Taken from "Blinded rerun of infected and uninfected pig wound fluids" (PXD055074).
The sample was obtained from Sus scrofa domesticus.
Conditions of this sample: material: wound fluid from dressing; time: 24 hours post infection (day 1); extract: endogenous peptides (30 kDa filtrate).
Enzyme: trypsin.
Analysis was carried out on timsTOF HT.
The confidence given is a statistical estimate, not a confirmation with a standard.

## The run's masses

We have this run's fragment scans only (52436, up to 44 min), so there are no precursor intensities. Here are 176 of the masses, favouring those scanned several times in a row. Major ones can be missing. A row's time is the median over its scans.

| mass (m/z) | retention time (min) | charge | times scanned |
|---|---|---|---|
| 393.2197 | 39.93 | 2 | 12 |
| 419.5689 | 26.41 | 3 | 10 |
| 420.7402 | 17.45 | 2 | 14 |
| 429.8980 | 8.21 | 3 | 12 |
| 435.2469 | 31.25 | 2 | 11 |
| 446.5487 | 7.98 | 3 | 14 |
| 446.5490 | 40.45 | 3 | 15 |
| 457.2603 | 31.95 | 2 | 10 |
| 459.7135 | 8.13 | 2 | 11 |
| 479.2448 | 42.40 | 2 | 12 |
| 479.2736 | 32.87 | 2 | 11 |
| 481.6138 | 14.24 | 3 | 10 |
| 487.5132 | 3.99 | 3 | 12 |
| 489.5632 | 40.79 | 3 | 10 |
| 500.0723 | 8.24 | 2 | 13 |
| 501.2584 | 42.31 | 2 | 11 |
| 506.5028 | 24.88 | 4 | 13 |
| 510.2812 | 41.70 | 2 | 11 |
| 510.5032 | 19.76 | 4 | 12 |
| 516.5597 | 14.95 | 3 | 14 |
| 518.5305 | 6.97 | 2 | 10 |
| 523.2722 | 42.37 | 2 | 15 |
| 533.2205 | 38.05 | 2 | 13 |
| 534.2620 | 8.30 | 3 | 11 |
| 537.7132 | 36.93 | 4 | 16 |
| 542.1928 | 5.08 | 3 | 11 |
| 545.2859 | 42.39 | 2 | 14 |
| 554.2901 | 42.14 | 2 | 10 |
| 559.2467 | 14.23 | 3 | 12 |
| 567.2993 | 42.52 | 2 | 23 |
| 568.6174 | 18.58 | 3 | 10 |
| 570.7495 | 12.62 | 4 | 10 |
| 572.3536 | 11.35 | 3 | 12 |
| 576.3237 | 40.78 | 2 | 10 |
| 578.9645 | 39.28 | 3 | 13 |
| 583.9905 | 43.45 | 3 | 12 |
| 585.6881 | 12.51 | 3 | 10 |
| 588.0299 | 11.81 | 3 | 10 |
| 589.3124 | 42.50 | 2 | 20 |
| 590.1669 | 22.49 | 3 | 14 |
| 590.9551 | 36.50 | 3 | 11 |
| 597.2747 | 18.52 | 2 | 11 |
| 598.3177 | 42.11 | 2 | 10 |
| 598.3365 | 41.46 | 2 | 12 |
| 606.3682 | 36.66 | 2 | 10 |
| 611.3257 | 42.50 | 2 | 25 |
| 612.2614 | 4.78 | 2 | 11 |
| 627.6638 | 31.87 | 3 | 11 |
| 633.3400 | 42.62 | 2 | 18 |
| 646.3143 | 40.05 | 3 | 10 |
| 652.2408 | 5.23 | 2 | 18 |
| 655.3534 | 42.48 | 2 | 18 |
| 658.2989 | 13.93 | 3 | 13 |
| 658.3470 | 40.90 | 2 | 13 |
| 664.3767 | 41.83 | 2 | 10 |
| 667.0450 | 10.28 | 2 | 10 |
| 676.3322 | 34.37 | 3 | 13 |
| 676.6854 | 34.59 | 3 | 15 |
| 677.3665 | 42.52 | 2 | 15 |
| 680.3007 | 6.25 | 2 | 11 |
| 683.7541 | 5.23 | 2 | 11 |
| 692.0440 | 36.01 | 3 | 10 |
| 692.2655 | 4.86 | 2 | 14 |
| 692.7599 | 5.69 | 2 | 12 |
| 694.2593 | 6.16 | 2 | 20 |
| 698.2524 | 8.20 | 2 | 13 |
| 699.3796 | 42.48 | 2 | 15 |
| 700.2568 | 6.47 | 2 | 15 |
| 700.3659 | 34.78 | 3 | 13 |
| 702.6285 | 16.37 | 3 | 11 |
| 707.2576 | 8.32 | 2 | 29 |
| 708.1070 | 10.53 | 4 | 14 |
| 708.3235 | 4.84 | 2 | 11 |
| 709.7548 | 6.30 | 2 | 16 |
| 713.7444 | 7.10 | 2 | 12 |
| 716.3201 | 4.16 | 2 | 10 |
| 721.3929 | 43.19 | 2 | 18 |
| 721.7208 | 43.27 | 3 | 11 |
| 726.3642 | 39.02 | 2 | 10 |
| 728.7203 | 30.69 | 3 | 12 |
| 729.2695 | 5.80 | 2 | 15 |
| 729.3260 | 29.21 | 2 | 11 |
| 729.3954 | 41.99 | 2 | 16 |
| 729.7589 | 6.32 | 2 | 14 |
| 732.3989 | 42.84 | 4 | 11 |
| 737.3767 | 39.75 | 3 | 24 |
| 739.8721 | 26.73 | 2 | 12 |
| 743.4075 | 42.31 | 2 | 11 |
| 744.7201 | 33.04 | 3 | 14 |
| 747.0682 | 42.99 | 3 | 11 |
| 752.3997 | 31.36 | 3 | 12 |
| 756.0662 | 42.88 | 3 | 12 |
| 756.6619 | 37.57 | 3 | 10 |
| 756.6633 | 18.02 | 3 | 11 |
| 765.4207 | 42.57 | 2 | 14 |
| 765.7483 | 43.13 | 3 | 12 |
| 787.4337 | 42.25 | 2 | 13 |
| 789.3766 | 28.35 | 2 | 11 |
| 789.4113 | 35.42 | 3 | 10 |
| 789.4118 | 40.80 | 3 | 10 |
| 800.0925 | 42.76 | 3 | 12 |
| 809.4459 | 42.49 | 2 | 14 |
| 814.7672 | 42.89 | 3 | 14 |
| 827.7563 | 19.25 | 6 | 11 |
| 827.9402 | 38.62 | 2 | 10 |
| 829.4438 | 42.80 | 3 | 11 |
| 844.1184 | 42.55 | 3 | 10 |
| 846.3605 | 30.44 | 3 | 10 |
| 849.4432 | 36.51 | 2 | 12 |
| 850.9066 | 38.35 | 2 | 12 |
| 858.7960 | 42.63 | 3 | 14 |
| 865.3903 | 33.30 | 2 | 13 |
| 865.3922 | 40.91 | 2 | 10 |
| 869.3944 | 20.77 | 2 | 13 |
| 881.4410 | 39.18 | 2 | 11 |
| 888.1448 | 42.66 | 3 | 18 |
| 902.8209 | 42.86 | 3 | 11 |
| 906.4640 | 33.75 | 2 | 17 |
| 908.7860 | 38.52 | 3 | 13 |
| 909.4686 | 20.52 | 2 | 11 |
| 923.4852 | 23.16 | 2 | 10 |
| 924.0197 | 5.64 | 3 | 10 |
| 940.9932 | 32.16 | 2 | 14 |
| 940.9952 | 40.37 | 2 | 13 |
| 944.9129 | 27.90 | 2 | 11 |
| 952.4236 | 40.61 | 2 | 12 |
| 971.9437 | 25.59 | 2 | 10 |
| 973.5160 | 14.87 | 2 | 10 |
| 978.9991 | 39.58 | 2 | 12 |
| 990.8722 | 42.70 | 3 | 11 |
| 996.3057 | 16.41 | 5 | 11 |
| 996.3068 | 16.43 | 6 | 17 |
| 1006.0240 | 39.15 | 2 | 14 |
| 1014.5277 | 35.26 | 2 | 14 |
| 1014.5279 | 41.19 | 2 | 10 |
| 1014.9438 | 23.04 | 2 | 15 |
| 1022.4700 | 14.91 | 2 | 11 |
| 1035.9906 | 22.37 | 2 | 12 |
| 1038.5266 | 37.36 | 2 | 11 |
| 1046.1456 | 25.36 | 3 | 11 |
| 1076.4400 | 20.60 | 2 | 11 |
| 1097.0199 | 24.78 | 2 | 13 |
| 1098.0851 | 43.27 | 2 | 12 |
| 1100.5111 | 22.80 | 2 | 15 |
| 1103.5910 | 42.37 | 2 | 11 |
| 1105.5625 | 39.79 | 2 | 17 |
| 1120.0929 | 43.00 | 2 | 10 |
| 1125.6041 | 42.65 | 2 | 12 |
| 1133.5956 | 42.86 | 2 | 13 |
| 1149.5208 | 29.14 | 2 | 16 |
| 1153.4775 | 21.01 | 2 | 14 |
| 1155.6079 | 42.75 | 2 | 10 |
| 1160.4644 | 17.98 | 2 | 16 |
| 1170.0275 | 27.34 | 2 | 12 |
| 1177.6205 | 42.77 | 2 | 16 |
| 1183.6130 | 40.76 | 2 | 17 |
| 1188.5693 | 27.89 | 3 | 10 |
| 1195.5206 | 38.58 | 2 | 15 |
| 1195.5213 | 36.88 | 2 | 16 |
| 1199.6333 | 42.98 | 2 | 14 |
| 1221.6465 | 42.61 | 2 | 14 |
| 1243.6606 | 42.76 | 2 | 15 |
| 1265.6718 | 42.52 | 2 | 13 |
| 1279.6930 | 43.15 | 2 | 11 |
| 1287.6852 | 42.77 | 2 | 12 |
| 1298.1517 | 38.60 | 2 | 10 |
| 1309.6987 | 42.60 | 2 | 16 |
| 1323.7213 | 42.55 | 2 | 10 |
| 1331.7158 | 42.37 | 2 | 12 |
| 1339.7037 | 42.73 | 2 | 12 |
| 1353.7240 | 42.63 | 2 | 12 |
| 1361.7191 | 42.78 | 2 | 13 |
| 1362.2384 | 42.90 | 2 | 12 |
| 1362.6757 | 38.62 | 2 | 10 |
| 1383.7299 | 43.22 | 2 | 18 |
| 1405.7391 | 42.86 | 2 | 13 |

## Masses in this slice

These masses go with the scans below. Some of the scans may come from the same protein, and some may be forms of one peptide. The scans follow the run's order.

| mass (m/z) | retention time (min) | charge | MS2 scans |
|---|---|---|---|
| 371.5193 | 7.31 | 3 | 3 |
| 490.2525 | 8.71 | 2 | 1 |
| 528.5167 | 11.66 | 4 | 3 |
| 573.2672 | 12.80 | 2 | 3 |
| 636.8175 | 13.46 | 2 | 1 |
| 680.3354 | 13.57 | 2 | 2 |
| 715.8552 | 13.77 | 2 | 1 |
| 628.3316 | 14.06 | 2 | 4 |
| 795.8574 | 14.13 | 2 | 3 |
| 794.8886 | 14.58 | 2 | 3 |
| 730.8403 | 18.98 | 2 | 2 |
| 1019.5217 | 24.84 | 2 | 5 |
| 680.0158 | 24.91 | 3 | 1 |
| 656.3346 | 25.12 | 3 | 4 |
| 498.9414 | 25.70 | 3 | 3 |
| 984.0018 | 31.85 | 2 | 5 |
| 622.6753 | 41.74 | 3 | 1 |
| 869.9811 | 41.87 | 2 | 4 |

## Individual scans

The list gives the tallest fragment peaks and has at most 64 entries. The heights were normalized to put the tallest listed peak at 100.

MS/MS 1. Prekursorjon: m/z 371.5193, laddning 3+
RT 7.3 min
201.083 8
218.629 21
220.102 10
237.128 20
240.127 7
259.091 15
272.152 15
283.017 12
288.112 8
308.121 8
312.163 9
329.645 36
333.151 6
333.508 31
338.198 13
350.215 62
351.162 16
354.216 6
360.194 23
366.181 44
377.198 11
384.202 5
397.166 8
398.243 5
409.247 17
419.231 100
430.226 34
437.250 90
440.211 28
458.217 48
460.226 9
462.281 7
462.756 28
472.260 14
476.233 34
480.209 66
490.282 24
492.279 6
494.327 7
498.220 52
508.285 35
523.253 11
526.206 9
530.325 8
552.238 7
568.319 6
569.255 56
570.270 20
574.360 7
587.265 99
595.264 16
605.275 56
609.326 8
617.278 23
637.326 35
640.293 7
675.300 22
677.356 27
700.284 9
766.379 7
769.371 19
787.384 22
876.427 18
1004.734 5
ID: VHLSAEEKEA
Reliability: 0.99
Also possible: none close
Peak annotations:
201.083,y2-H2O
350.215,b3
437.250,b4
458.217,y4-H2O
476.233,y4
508.285,b5
587.265,y5-H2O
605.275,y5
637.326,b6
766.379,b7
876.427,y8

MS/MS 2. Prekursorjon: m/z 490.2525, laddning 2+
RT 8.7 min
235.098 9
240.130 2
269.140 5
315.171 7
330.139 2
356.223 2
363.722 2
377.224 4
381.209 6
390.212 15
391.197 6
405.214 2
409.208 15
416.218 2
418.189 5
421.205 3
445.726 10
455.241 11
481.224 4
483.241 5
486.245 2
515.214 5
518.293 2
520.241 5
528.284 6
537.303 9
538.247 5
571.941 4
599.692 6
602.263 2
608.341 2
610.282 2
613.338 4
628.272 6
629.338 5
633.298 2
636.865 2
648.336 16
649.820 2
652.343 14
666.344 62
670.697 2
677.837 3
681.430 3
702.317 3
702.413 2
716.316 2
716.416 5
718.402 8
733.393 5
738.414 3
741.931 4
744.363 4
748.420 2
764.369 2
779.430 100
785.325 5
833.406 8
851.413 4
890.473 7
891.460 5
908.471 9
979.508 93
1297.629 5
ID: AEIEKFDK
Reliability: 0.99
Also possible: none close
Peak annotations:
381.209,y6-H2O 2+
391.197,y3-H2O
405.214,int EKF
409.208,y3
518.293,int IEKF
520.241,int EKFD
537.303,y4
648.336,y5-H2O
666.344,y5
779.430,y6
833.406,b7
908.471,y7
979.508,precursor

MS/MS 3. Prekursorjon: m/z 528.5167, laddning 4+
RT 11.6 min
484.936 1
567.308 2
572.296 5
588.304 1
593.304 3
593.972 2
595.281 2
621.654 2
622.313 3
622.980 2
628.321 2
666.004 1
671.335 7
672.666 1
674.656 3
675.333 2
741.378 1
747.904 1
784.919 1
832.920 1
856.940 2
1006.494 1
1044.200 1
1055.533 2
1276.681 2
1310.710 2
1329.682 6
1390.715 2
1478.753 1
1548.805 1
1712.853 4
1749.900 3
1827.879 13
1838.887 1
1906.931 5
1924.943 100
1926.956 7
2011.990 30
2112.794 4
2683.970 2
ID: no reliable match

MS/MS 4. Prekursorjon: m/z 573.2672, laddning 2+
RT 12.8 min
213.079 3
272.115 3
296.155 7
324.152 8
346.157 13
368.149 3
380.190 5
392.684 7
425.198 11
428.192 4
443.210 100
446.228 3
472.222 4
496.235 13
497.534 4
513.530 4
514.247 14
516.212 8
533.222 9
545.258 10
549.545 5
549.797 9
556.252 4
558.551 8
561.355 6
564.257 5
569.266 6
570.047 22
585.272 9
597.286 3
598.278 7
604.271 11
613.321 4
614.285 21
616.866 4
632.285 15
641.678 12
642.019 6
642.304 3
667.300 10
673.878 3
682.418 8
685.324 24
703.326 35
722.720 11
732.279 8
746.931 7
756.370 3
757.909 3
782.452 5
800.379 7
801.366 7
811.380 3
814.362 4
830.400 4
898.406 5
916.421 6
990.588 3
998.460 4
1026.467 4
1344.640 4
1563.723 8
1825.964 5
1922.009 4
ID: SAASSEVAPPET
Reliability: 0.99
Also possible: none close
Peak annotations:
324.152,int PPE
346.157,y3
425.198,y4-H2O
443.210,y4
496.235,y5-H2O
514.247,y5
533.222,b6
564.257,precursor-H2O 2+
613.321,y6
614.285,b7-H2O
632.285,b7
685.324,b8-H2O
703.326,b8
800.379,b9
811.380,y8-H2O
898.406,y9-H2O
916.421,y9
1026.467,b11

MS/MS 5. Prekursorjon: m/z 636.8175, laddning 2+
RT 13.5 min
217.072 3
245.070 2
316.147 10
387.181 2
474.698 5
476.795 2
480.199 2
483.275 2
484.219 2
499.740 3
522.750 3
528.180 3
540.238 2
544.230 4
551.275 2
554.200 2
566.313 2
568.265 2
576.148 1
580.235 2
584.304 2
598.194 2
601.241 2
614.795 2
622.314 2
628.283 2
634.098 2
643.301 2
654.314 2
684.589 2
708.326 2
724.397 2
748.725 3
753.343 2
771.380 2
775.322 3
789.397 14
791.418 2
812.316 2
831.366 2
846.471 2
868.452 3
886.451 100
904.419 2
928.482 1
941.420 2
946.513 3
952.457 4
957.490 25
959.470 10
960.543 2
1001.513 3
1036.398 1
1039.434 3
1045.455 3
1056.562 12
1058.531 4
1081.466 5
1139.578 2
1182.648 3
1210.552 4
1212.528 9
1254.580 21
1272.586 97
ID: SEVAPPETDISK
Reliability: 0.75
Also possible: none close
Peak annotations:
316.147,b3
387.181,b4
584.304,y11-H2O 2+
771.380,y7-H2O
789.397,y7
868.452,y8-H2O
886.451,y8
957.490,y9
1056.562,y10

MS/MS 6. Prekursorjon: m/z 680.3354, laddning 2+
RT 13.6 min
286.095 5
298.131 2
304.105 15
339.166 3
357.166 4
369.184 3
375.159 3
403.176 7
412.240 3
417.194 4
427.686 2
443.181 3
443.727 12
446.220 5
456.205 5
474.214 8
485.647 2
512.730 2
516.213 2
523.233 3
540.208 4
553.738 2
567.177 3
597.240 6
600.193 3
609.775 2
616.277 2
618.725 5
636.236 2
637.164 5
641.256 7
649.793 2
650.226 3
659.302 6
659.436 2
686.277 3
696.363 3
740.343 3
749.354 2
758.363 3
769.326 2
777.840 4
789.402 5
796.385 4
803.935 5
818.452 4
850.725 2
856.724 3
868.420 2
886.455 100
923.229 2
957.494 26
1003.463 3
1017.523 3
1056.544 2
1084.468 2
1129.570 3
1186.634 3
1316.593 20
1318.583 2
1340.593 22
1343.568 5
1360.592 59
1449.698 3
ID: SSEVAPPETDISK
Reliability: 0.70
Also possible: none close
Peak annotations:
403.176,b4
417.194,int TDIS
443.727,y8 2+
446.220,a5
456.205,b5-H2O
474.214,b5
789.402,y7
868.420,y8-H2O
886.455,y8
957.494,y9
1056.544,y10

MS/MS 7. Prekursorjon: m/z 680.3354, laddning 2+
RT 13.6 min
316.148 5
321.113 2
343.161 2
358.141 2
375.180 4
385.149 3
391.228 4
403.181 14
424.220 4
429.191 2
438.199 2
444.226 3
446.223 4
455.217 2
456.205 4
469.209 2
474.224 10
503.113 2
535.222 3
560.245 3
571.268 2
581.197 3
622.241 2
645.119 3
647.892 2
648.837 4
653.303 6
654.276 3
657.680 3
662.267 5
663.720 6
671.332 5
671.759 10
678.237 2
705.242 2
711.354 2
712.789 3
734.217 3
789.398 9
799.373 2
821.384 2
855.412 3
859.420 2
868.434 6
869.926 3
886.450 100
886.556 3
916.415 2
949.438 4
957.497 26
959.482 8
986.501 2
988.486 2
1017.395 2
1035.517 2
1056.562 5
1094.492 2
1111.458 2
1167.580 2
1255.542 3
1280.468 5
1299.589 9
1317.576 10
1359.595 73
ID: SSEVAPPETDISK
Reliability: 0.80
Also possible: none close
Peak annotations:
316.148,int SEV
403.181,b4
446.223,a5
456.205,b5-H2O
474.224,b5
571.268,b6
671.332,precursor-H2O 2+
789.398,y7
868.434,y8-H2O
886.450,y8
957.497,y9
1056.562,y10
1167.580,y11-H2O

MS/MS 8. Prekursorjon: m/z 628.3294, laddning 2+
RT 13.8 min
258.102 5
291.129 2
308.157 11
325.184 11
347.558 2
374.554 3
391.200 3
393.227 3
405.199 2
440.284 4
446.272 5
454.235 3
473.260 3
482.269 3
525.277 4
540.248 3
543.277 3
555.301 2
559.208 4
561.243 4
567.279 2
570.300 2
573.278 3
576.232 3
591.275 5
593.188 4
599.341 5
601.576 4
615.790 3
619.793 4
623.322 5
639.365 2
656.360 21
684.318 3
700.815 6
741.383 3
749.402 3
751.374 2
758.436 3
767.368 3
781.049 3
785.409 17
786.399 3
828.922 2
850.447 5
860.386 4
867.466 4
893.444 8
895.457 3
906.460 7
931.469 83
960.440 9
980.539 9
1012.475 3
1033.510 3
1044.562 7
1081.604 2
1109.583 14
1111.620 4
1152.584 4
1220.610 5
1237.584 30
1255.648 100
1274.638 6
ID: NPLPSKETIEQ
Reliability: 0.95
Also possible: none close
Peak annotations:
308.157,b3-NH3
325.184,b3
482.269,b9-NH3 2+
543.277,int PSKET
555.301,b10 2+
656.360,int PSKETI
850.447,b8-NH3
867.466,b8
931.469,y8
980.539,b9
1044.562,y9
1109.583,b10
1255.648,precursor

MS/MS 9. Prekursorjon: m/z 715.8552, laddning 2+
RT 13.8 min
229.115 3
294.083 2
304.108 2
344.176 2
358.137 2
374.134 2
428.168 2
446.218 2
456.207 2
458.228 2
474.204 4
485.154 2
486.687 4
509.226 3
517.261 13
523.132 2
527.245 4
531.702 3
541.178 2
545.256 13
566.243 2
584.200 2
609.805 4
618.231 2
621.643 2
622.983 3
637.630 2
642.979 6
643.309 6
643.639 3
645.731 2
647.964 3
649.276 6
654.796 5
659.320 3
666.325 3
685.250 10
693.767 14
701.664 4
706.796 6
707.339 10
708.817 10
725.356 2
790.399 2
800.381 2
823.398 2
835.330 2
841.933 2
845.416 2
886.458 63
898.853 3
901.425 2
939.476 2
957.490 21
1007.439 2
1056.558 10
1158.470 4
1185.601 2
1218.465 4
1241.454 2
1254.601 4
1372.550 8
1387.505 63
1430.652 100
ID: ASSEVAPPETDISK
Reliability: 0.85
Also possible: none close
Peak annotations:
456.207,b5-H2O
517.261,a6
527.245,b6-H2O
545.256,b6
707.339,precursor-NH3 2+
886.458,y8
939.476,y9-H2O
957.490,y9
1056.558,y10
1185.601,y11

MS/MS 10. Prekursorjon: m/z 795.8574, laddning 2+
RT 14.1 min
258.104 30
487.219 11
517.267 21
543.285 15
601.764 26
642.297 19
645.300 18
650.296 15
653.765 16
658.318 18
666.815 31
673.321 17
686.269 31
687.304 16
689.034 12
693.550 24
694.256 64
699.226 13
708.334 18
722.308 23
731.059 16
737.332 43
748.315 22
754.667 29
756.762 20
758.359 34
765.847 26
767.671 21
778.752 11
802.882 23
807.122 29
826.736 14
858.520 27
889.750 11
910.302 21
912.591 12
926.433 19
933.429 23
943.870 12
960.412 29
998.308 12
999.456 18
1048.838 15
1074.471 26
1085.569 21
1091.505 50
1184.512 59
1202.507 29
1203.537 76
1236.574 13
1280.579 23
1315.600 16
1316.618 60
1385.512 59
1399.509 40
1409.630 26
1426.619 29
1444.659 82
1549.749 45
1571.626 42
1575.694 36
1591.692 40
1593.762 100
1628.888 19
ID: ENPRNFSDNQLQE
Reliability: 0.60
Also possible: none close
Peak annotations:
258.104,y2-H2O
517.267,y4
601.764,b10 2+
658.318,b11 2+
758.359,b6
960.412,b8
1074.471,b9
1184.512,b10-H2O
1202.507,b10
1315.600,b11
1426.619,b12-NH3
1444.659,y12-NH3

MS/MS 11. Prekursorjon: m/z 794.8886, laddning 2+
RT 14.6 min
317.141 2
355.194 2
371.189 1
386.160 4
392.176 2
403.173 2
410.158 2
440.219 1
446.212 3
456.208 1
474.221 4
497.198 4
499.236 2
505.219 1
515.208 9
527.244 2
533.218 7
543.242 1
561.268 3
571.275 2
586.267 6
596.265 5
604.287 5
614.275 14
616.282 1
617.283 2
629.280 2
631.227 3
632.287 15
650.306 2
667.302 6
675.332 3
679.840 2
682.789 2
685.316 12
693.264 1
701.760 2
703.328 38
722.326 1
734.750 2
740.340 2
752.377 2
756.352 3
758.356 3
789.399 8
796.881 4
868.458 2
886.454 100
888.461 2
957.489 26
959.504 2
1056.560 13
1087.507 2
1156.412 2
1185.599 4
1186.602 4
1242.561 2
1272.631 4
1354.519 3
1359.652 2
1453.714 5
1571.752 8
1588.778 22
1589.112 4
Against scan 9, the neutral mass is about 158.07 Da heavier. Recurring here: scan 9's y8, y9, y10 and y11. Shifted by that mass: that scan's b6 to 703.328 (b8 here).
ID: SAASSEVAPPETDISK
Reliability: 0.99
Also possible: none close
Peak annotations:
317.141,b4
386.160,b5-H2O
515.208,b6-H2O
533.218,b6
614.275,b7-H2O
632.287,b7
675.332,y6-NH3
685.316,b8-H2O
703.328,b8
789.399,y7
886.454,y8
957.489,y9
1056.560,y10
1185.599,y11
1186.602,y11 M+1
1242.561,b13
1272.631,y12
1359.652,y13
1588.778,precursor

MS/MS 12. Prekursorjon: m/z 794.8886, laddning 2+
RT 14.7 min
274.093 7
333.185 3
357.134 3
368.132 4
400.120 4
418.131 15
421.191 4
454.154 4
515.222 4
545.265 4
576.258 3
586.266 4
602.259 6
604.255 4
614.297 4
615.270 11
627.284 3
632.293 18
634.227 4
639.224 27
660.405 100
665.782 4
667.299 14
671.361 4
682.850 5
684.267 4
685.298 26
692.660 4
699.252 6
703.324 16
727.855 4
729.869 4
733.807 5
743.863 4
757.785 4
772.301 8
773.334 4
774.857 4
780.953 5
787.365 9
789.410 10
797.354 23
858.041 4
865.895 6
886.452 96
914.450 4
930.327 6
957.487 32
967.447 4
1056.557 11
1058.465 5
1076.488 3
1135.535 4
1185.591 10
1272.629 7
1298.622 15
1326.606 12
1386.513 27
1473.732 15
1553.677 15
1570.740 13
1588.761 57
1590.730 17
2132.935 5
Same precursor as scan 11 and at about the same time. The peaks in common include that scan's b7, b8, y8, y9, y10, y11 and y12.
ID: SAASSEVAPPETDISK
Reliability: 0.90
Also possible: none close
Peak annotations:
632.293,b7
703.324,b8
886.452,y8
957.487,y9
1056.557,y10
1185.591,y11
1272.629,y12
1588.761,precursor

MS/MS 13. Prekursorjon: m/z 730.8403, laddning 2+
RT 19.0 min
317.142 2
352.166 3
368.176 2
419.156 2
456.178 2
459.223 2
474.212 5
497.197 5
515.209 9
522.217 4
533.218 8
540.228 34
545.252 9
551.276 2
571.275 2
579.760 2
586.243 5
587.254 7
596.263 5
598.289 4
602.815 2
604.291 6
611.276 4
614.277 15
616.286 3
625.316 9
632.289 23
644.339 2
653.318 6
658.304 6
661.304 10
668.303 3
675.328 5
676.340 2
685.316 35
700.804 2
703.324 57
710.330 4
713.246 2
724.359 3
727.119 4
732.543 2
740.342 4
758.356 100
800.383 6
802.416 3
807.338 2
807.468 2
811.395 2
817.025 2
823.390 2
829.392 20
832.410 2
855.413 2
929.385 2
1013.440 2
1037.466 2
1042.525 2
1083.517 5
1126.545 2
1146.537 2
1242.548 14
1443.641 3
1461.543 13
Against scan 11, this peptide measures about 128.10 Da lighter. Shared peaks include that scan's b4, b6, b7, b8 and b13. Shifted by that mass: scan 11's y7 to 661.304 (y6 here), y8 to 758.356 (y7 here), y9 to 829.392 (y8 here).
ID: SAASSEVAPPETDIS
Reliability: 0.90
Also possible: none close
Peak annotations:
317.142,b4
515.209,b6-H2O
533.218,b6
540.228,int PPETD
604.291,a7
614.277,b7-H2O
632.289,b7
653.318,int PPETDI
661.304,y6
675.328,a8
685.316,b8-H2O
703.324,b8
740.342,y7-H2O
758.356,y7
800.383,b9
829.392,y8
1242.548,b13

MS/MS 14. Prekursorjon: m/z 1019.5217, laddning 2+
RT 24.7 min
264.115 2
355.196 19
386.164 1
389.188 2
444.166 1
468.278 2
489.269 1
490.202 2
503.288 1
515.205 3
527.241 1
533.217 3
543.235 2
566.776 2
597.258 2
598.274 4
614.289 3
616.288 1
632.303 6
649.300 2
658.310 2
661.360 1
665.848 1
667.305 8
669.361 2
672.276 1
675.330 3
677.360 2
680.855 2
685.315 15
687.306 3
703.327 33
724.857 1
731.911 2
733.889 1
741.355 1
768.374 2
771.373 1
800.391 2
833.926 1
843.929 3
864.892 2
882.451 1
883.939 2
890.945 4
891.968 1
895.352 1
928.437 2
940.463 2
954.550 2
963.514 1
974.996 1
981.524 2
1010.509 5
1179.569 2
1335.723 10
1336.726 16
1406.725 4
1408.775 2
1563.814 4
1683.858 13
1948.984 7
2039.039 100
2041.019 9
Against scan 11, this peptide measures about 449.27 Da heavier. The peaks in common include scan 11's b6 and b8. Shifted by that mass: that scan's y8 to 1335.723 (y13 here), y9 to 1406.725 (y14 here).
ID: SAASSEVAPPETDISKLPPAA
Reliability: 0.90
Also possible: none close
Peak annotations:
355.196,y4
386.164,b5-H2O
468.278,y5
515.205,b6-H2O
533.217,b6
614.289,b7-H2O
675.330,a8
685.315,b8-H2O
703.327,b8
800.391,b9
833.926,b17-NH3 2+
882.451,b18-NH3 2+
890.945,b18 2+
974.996,b20 2+
1010.509,precursor-H2O 2+
1335.723,y13
1336.726,y13 M+1
1406.725,y14
1683.858,b17
1948.984,b20

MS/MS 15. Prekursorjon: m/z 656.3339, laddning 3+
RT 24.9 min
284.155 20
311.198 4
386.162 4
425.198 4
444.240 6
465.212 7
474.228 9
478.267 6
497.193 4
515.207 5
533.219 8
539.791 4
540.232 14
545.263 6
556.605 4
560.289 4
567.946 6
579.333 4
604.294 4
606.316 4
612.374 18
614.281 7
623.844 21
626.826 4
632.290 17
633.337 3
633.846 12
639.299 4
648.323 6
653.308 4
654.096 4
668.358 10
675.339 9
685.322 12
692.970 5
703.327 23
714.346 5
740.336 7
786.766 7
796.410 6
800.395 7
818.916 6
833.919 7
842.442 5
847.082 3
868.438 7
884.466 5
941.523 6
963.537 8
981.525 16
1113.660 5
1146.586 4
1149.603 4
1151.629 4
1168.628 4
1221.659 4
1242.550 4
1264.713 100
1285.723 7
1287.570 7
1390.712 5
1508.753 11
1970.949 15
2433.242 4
Compared with scan 14, the neutral mass is about 71.05 Da lighter. Shared peaks include that scan's b6 and b8. Moved by the same mass: scan 14's y4 to 284.155 (y3 here).
ID: SAASSEVAPPETDISKLPPA
Reliability: 0.90
Also possible: none close
Peak annotations:
284.155,y3
386.162,b5-H2O
515.207,b6-H2O
533.219,b6
540.232,int PPETD
604.294,a7
612.374,y6
614.281,b7-H2O
623.844,y12-H2O 2+
632.290,b7
668.358,y13 2+
685.322,b8-H2O
703.327,b8
833.919,b17-NH3 2+
842.442,b17 2+
941.523,y9
1149.603,y11-H2O
1242.550,b13

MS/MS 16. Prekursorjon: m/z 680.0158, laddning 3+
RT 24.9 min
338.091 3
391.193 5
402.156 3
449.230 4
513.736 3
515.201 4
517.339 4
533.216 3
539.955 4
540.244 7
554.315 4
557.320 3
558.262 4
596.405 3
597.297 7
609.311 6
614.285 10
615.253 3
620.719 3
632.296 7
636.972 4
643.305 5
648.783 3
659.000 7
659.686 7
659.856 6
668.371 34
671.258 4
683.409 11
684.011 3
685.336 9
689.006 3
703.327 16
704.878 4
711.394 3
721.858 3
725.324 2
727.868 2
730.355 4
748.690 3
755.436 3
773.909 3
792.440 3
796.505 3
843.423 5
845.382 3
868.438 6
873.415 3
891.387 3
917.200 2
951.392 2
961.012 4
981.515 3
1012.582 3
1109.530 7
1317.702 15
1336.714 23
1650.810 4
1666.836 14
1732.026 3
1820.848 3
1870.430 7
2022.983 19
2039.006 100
Relative to scan 15, the neutral mass is about 71.05 Da heavier. Shared peaks include that scan's b6, b7 and b8. Shifted by that mass: that scan's y6 to 683.409 (y7 here), y9 to 1012.582 (y10 here).
ID: SAASSEVAPPETDISKLPPAA
Reliability: 0.90
Also possible: none close
Peak annotations:
533.216,b6
614.285,b7-H2O
632.296,b7
643.305,int PETDIS
659.856,y13-NH3 2+
668.371,y13 2+
683.409,y7
685.336,b8-H2O
703.327,b8
796.505,y8
1012.582,y10
1109.530,b12-H2O
1317.702,y13-H2O
1666.836,b17-NH3

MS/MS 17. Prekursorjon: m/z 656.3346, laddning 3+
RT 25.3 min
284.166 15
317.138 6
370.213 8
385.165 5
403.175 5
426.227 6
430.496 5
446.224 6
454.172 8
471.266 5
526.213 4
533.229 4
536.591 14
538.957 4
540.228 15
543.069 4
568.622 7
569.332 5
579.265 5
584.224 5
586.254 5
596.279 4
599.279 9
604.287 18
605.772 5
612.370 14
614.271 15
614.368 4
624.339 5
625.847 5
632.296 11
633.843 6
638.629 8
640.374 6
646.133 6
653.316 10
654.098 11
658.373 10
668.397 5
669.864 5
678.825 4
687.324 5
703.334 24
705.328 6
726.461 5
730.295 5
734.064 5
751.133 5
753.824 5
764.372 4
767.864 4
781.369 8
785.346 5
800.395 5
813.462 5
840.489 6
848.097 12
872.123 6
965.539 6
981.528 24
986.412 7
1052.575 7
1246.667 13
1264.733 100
The same precursor as scan 15 and at about the same time. Shared peaks include scan 15's b6, b7, b8 and y6.
ID: SAASSEVAPPETDISKLPPA
Reliability: 0.90
Also possible: none close
Peak annotations:
284.166,y3
471.266,y9 2+
533.229,b6
612.370,y6
614.271,b7-H2O
624.339,y12-NH3 2+
632.296,b7
703.334,b8
800.395,b9
840.489,y8
1052.575,y10-H2O
1246.667,y12-H2O

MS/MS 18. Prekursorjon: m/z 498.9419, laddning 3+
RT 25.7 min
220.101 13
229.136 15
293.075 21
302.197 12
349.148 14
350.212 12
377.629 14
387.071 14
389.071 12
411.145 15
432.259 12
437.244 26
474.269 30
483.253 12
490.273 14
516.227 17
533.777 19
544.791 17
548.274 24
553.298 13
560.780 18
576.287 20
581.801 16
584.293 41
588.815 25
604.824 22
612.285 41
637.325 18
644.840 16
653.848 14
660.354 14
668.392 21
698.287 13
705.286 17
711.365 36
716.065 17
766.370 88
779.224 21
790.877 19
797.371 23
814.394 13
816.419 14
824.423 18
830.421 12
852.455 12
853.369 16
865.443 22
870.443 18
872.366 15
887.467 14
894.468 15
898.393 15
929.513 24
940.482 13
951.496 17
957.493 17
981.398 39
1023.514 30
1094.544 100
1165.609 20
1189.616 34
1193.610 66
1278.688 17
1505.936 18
Relative to scan 1, the neutral mass is about 382.27 Da heavier. Shared peaks include scan 1's b3, b4, b6 and b7.
ID: VHLSAEEKEAVLGL
Reliability: 0.99
Also possible: none close
Peak annotations:
350.212,b3
437.244,b4
490.273,b5-H2O
516.227,int EEKE
637.325,b6
644.840,b12-H2O 2+
653.848,b12 2+
766.370,b7
894.468,b8
1023.514,b9
1094.544,b10
1165.609,a11
1193.610,b11

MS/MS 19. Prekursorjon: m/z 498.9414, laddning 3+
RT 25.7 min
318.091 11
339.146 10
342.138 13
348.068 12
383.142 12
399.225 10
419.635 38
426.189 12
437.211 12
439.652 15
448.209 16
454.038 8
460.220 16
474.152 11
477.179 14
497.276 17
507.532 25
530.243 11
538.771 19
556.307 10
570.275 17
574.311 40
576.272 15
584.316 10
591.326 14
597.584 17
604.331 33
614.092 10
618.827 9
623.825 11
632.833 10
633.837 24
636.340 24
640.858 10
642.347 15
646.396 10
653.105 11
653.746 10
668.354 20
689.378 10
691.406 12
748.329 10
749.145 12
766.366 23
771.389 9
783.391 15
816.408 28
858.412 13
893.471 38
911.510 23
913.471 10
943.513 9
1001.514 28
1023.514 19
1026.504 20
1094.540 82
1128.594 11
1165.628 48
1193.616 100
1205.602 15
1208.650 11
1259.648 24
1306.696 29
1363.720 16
Same neutral mass and time as scan 18, whose b7, b9, b10 and b11 are here too. So it is probably the same peptide, though this scan can't settle it alone.
ID: unassigned

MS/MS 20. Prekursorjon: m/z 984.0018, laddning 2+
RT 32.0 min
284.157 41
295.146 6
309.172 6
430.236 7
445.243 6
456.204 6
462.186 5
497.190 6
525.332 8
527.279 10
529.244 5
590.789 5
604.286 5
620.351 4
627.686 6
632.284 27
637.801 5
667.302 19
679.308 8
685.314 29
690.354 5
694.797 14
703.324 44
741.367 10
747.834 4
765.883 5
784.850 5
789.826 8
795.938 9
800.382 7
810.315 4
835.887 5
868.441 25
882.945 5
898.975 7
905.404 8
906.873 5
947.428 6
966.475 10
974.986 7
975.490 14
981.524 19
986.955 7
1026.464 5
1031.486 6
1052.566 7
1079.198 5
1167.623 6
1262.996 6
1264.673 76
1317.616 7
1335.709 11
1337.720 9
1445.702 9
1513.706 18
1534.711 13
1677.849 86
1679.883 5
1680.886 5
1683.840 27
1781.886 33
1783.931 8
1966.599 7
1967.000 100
Same neutral mass as scan 17, in a different charge state, but 7 min later. The peaks in common include scan 17's b7, b8 and b9.
ID: SAASSEVAPPETDISKLPPA
Reliability: 0.90
Also possible: none close
Peak annotations:
284.157,y3
525.332,y5
527.279,y10-NH3 2+
632.284,b7
685.314,b8-H2O
703.324,b8
800.382,b9
974.986,precursor-H2O 2+
975.490,precursor-NH3 2+
1026.464,b11
1052.566,y10-H2O
1167.623,y11
1264.673,y12
1335.709,y13
1683.840,b17
1967.000,precursor

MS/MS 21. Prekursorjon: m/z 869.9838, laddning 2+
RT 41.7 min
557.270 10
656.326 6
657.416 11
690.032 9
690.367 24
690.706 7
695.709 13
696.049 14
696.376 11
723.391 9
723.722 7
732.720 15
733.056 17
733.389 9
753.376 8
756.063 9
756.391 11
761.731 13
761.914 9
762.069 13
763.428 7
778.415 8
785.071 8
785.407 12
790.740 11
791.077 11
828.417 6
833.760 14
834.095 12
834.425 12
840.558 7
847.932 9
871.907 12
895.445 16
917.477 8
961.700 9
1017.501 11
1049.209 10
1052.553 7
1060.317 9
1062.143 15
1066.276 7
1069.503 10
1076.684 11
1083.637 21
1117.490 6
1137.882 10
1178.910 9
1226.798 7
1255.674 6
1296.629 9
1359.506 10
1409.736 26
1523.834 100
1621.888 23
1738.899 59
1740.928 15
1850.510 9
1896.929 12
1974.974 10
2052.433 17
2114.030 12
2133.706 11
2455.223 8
ID: VNVDEVGGEALGRLLVV
Reliability: 0.80
Also possible: none close
Peak annotations:
656.326,b6
696.376,b14-H2O 2+
761.914,b15 2+
763.428,y15 2+
840.558,y8
1083.637,y11
1296.629,b13
1409.736,b14
1621.888,b16

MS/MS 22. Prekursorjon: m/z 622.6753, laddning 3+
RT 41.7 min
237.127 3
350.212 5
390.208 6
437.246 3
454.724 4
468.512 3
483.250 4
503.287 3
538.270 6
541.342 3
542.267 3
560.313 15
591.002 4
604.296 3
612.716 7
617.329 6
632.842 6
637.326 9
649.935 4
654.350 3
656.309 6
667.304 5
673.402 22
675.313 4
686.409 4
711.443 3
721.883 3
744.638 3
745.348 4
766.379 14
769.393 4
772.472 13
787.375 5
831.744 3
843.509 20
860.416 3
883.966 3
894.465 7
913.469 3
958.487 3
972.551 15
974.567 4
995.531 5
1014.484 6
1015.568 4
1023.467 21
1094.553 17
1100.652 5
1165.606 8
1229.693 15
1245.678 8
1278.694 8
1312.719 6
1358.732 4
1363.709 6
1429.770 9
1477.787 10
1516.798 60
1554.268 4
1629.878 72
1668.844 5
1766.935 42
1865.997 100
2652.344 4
Relative to scan 18, this peptide measures about 371.20 Da heavier. Recurring here: that scan's b3, b4, b6, b7, b8 and b10.
ID: VHLSAEEKEAVLGLWGK
Reliability: 0.99
Also possible: none close
Peak annotations:
350.212,b3
390.208,y3
437.246,b4
560.313,y5
637.326,b6
673.402,y6
766.379,b7
772.472,y7
843.509,y8
883.966,y16 2+
894.465,b8
972.551,y9
1094.553,b10
1100.652,y10
1229.693,y11
1358.732,y12
1363.709,b13
1429.770,y13
1516.798,y14
1629.878,y15
1766.935,y16
1865.997,precursor

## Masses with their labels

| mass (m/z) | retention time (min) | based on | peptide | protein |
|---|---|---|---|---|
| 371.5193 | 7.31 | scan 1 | VHLSAEEKEA | HBB (or a close relative) |
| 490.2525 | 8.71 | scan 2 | AEIEKFDK | TMSB4 |
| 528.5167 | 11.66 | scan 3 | no label | - |
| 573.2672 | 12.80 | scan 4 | SAASSEVAPPET | 15 kDa protein B-like (A0A8D1TIM7) |
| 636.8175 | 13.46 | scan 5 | SEVAPPETDISK (uncertain) | 15 kDa protein B-like (A0A8D1TIM7), if the peptide is right |
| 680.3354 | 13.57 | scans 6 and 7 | SSEVAPPETDISK (uncertain) | 15 kDa protein B-like (A0A8D1TIM7), if the peptide is right |
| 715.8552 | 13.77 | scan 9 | ASSEVAPPETDISK | 15 kDa protein B-like (A0A8D1TIM7) |
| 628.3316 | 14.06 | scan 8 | NPLPSKETIEQ | TMSB4 |
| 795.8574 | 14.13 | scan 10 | ENPRNFSDNQLQE (uncertain) | TAGLN2, if the peptide is right |
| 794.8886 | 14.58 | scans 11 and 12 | SAASSEVAPPETDISK | 15 kDa protein B-like (A0A8D1TIM7) |
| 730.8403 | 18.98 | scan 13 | SAASSEVAPPETDIS | 15 kDa protein B-like (A0A8D1TIM7) |
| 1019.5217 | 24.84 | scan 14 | SAASSEVAPPETDISKLPPAA | 15 kDa protein B-like (A0A8D1TIM7) |
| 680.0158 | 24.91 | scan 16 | SAASSEVAPPETDISKLPPAA | 15 kDa protein B-like (A0A8D1TIM7) |
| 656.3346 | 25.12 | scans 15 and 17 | SAASSEVAPPETDISKLPPA | 15 kDa protein B-like (A0A8D1TIM7) |
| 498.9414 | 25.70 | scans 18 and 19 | VHLSAEEKEAVLGL | HBB (or a close relative) |
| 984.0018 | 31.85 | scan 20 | SAASSEVAPPETDISKLPPA | 15 kDa protein B-like (A0A8D1TIM7) |
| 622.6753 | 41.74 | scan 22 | VHLSAEEKEAVLGLWGK | HBB (or a close relative) |
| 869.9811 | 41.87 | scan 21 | VNVDEVGGEALGRLLVV (uncertain) | HBB (or a close relative), if the peptide is right |

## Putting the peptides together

- Scans 1, 18 and 22: 3 peptides of Hemoglobin subunit beta (HBB, P02067). These scans cover residues 2-18 of its 147 residues. Scan 21 may belong here too.
- Scans 2 and 8: 2 peptides of Thymosin beta-4 (TMSB4, Q95274). These scans cover residues 8-15 and 27-37 of its 44 residues.
- Scans 4, 9, 11, 12, 13, 14, 15, 16, 17 and 20: 6 peptides of 15 kDa protein B-like (A0A8D1TIM7). These scans cover residues 138-158 of its 177 residues. Scans 5, 6 and 7 may belong here too.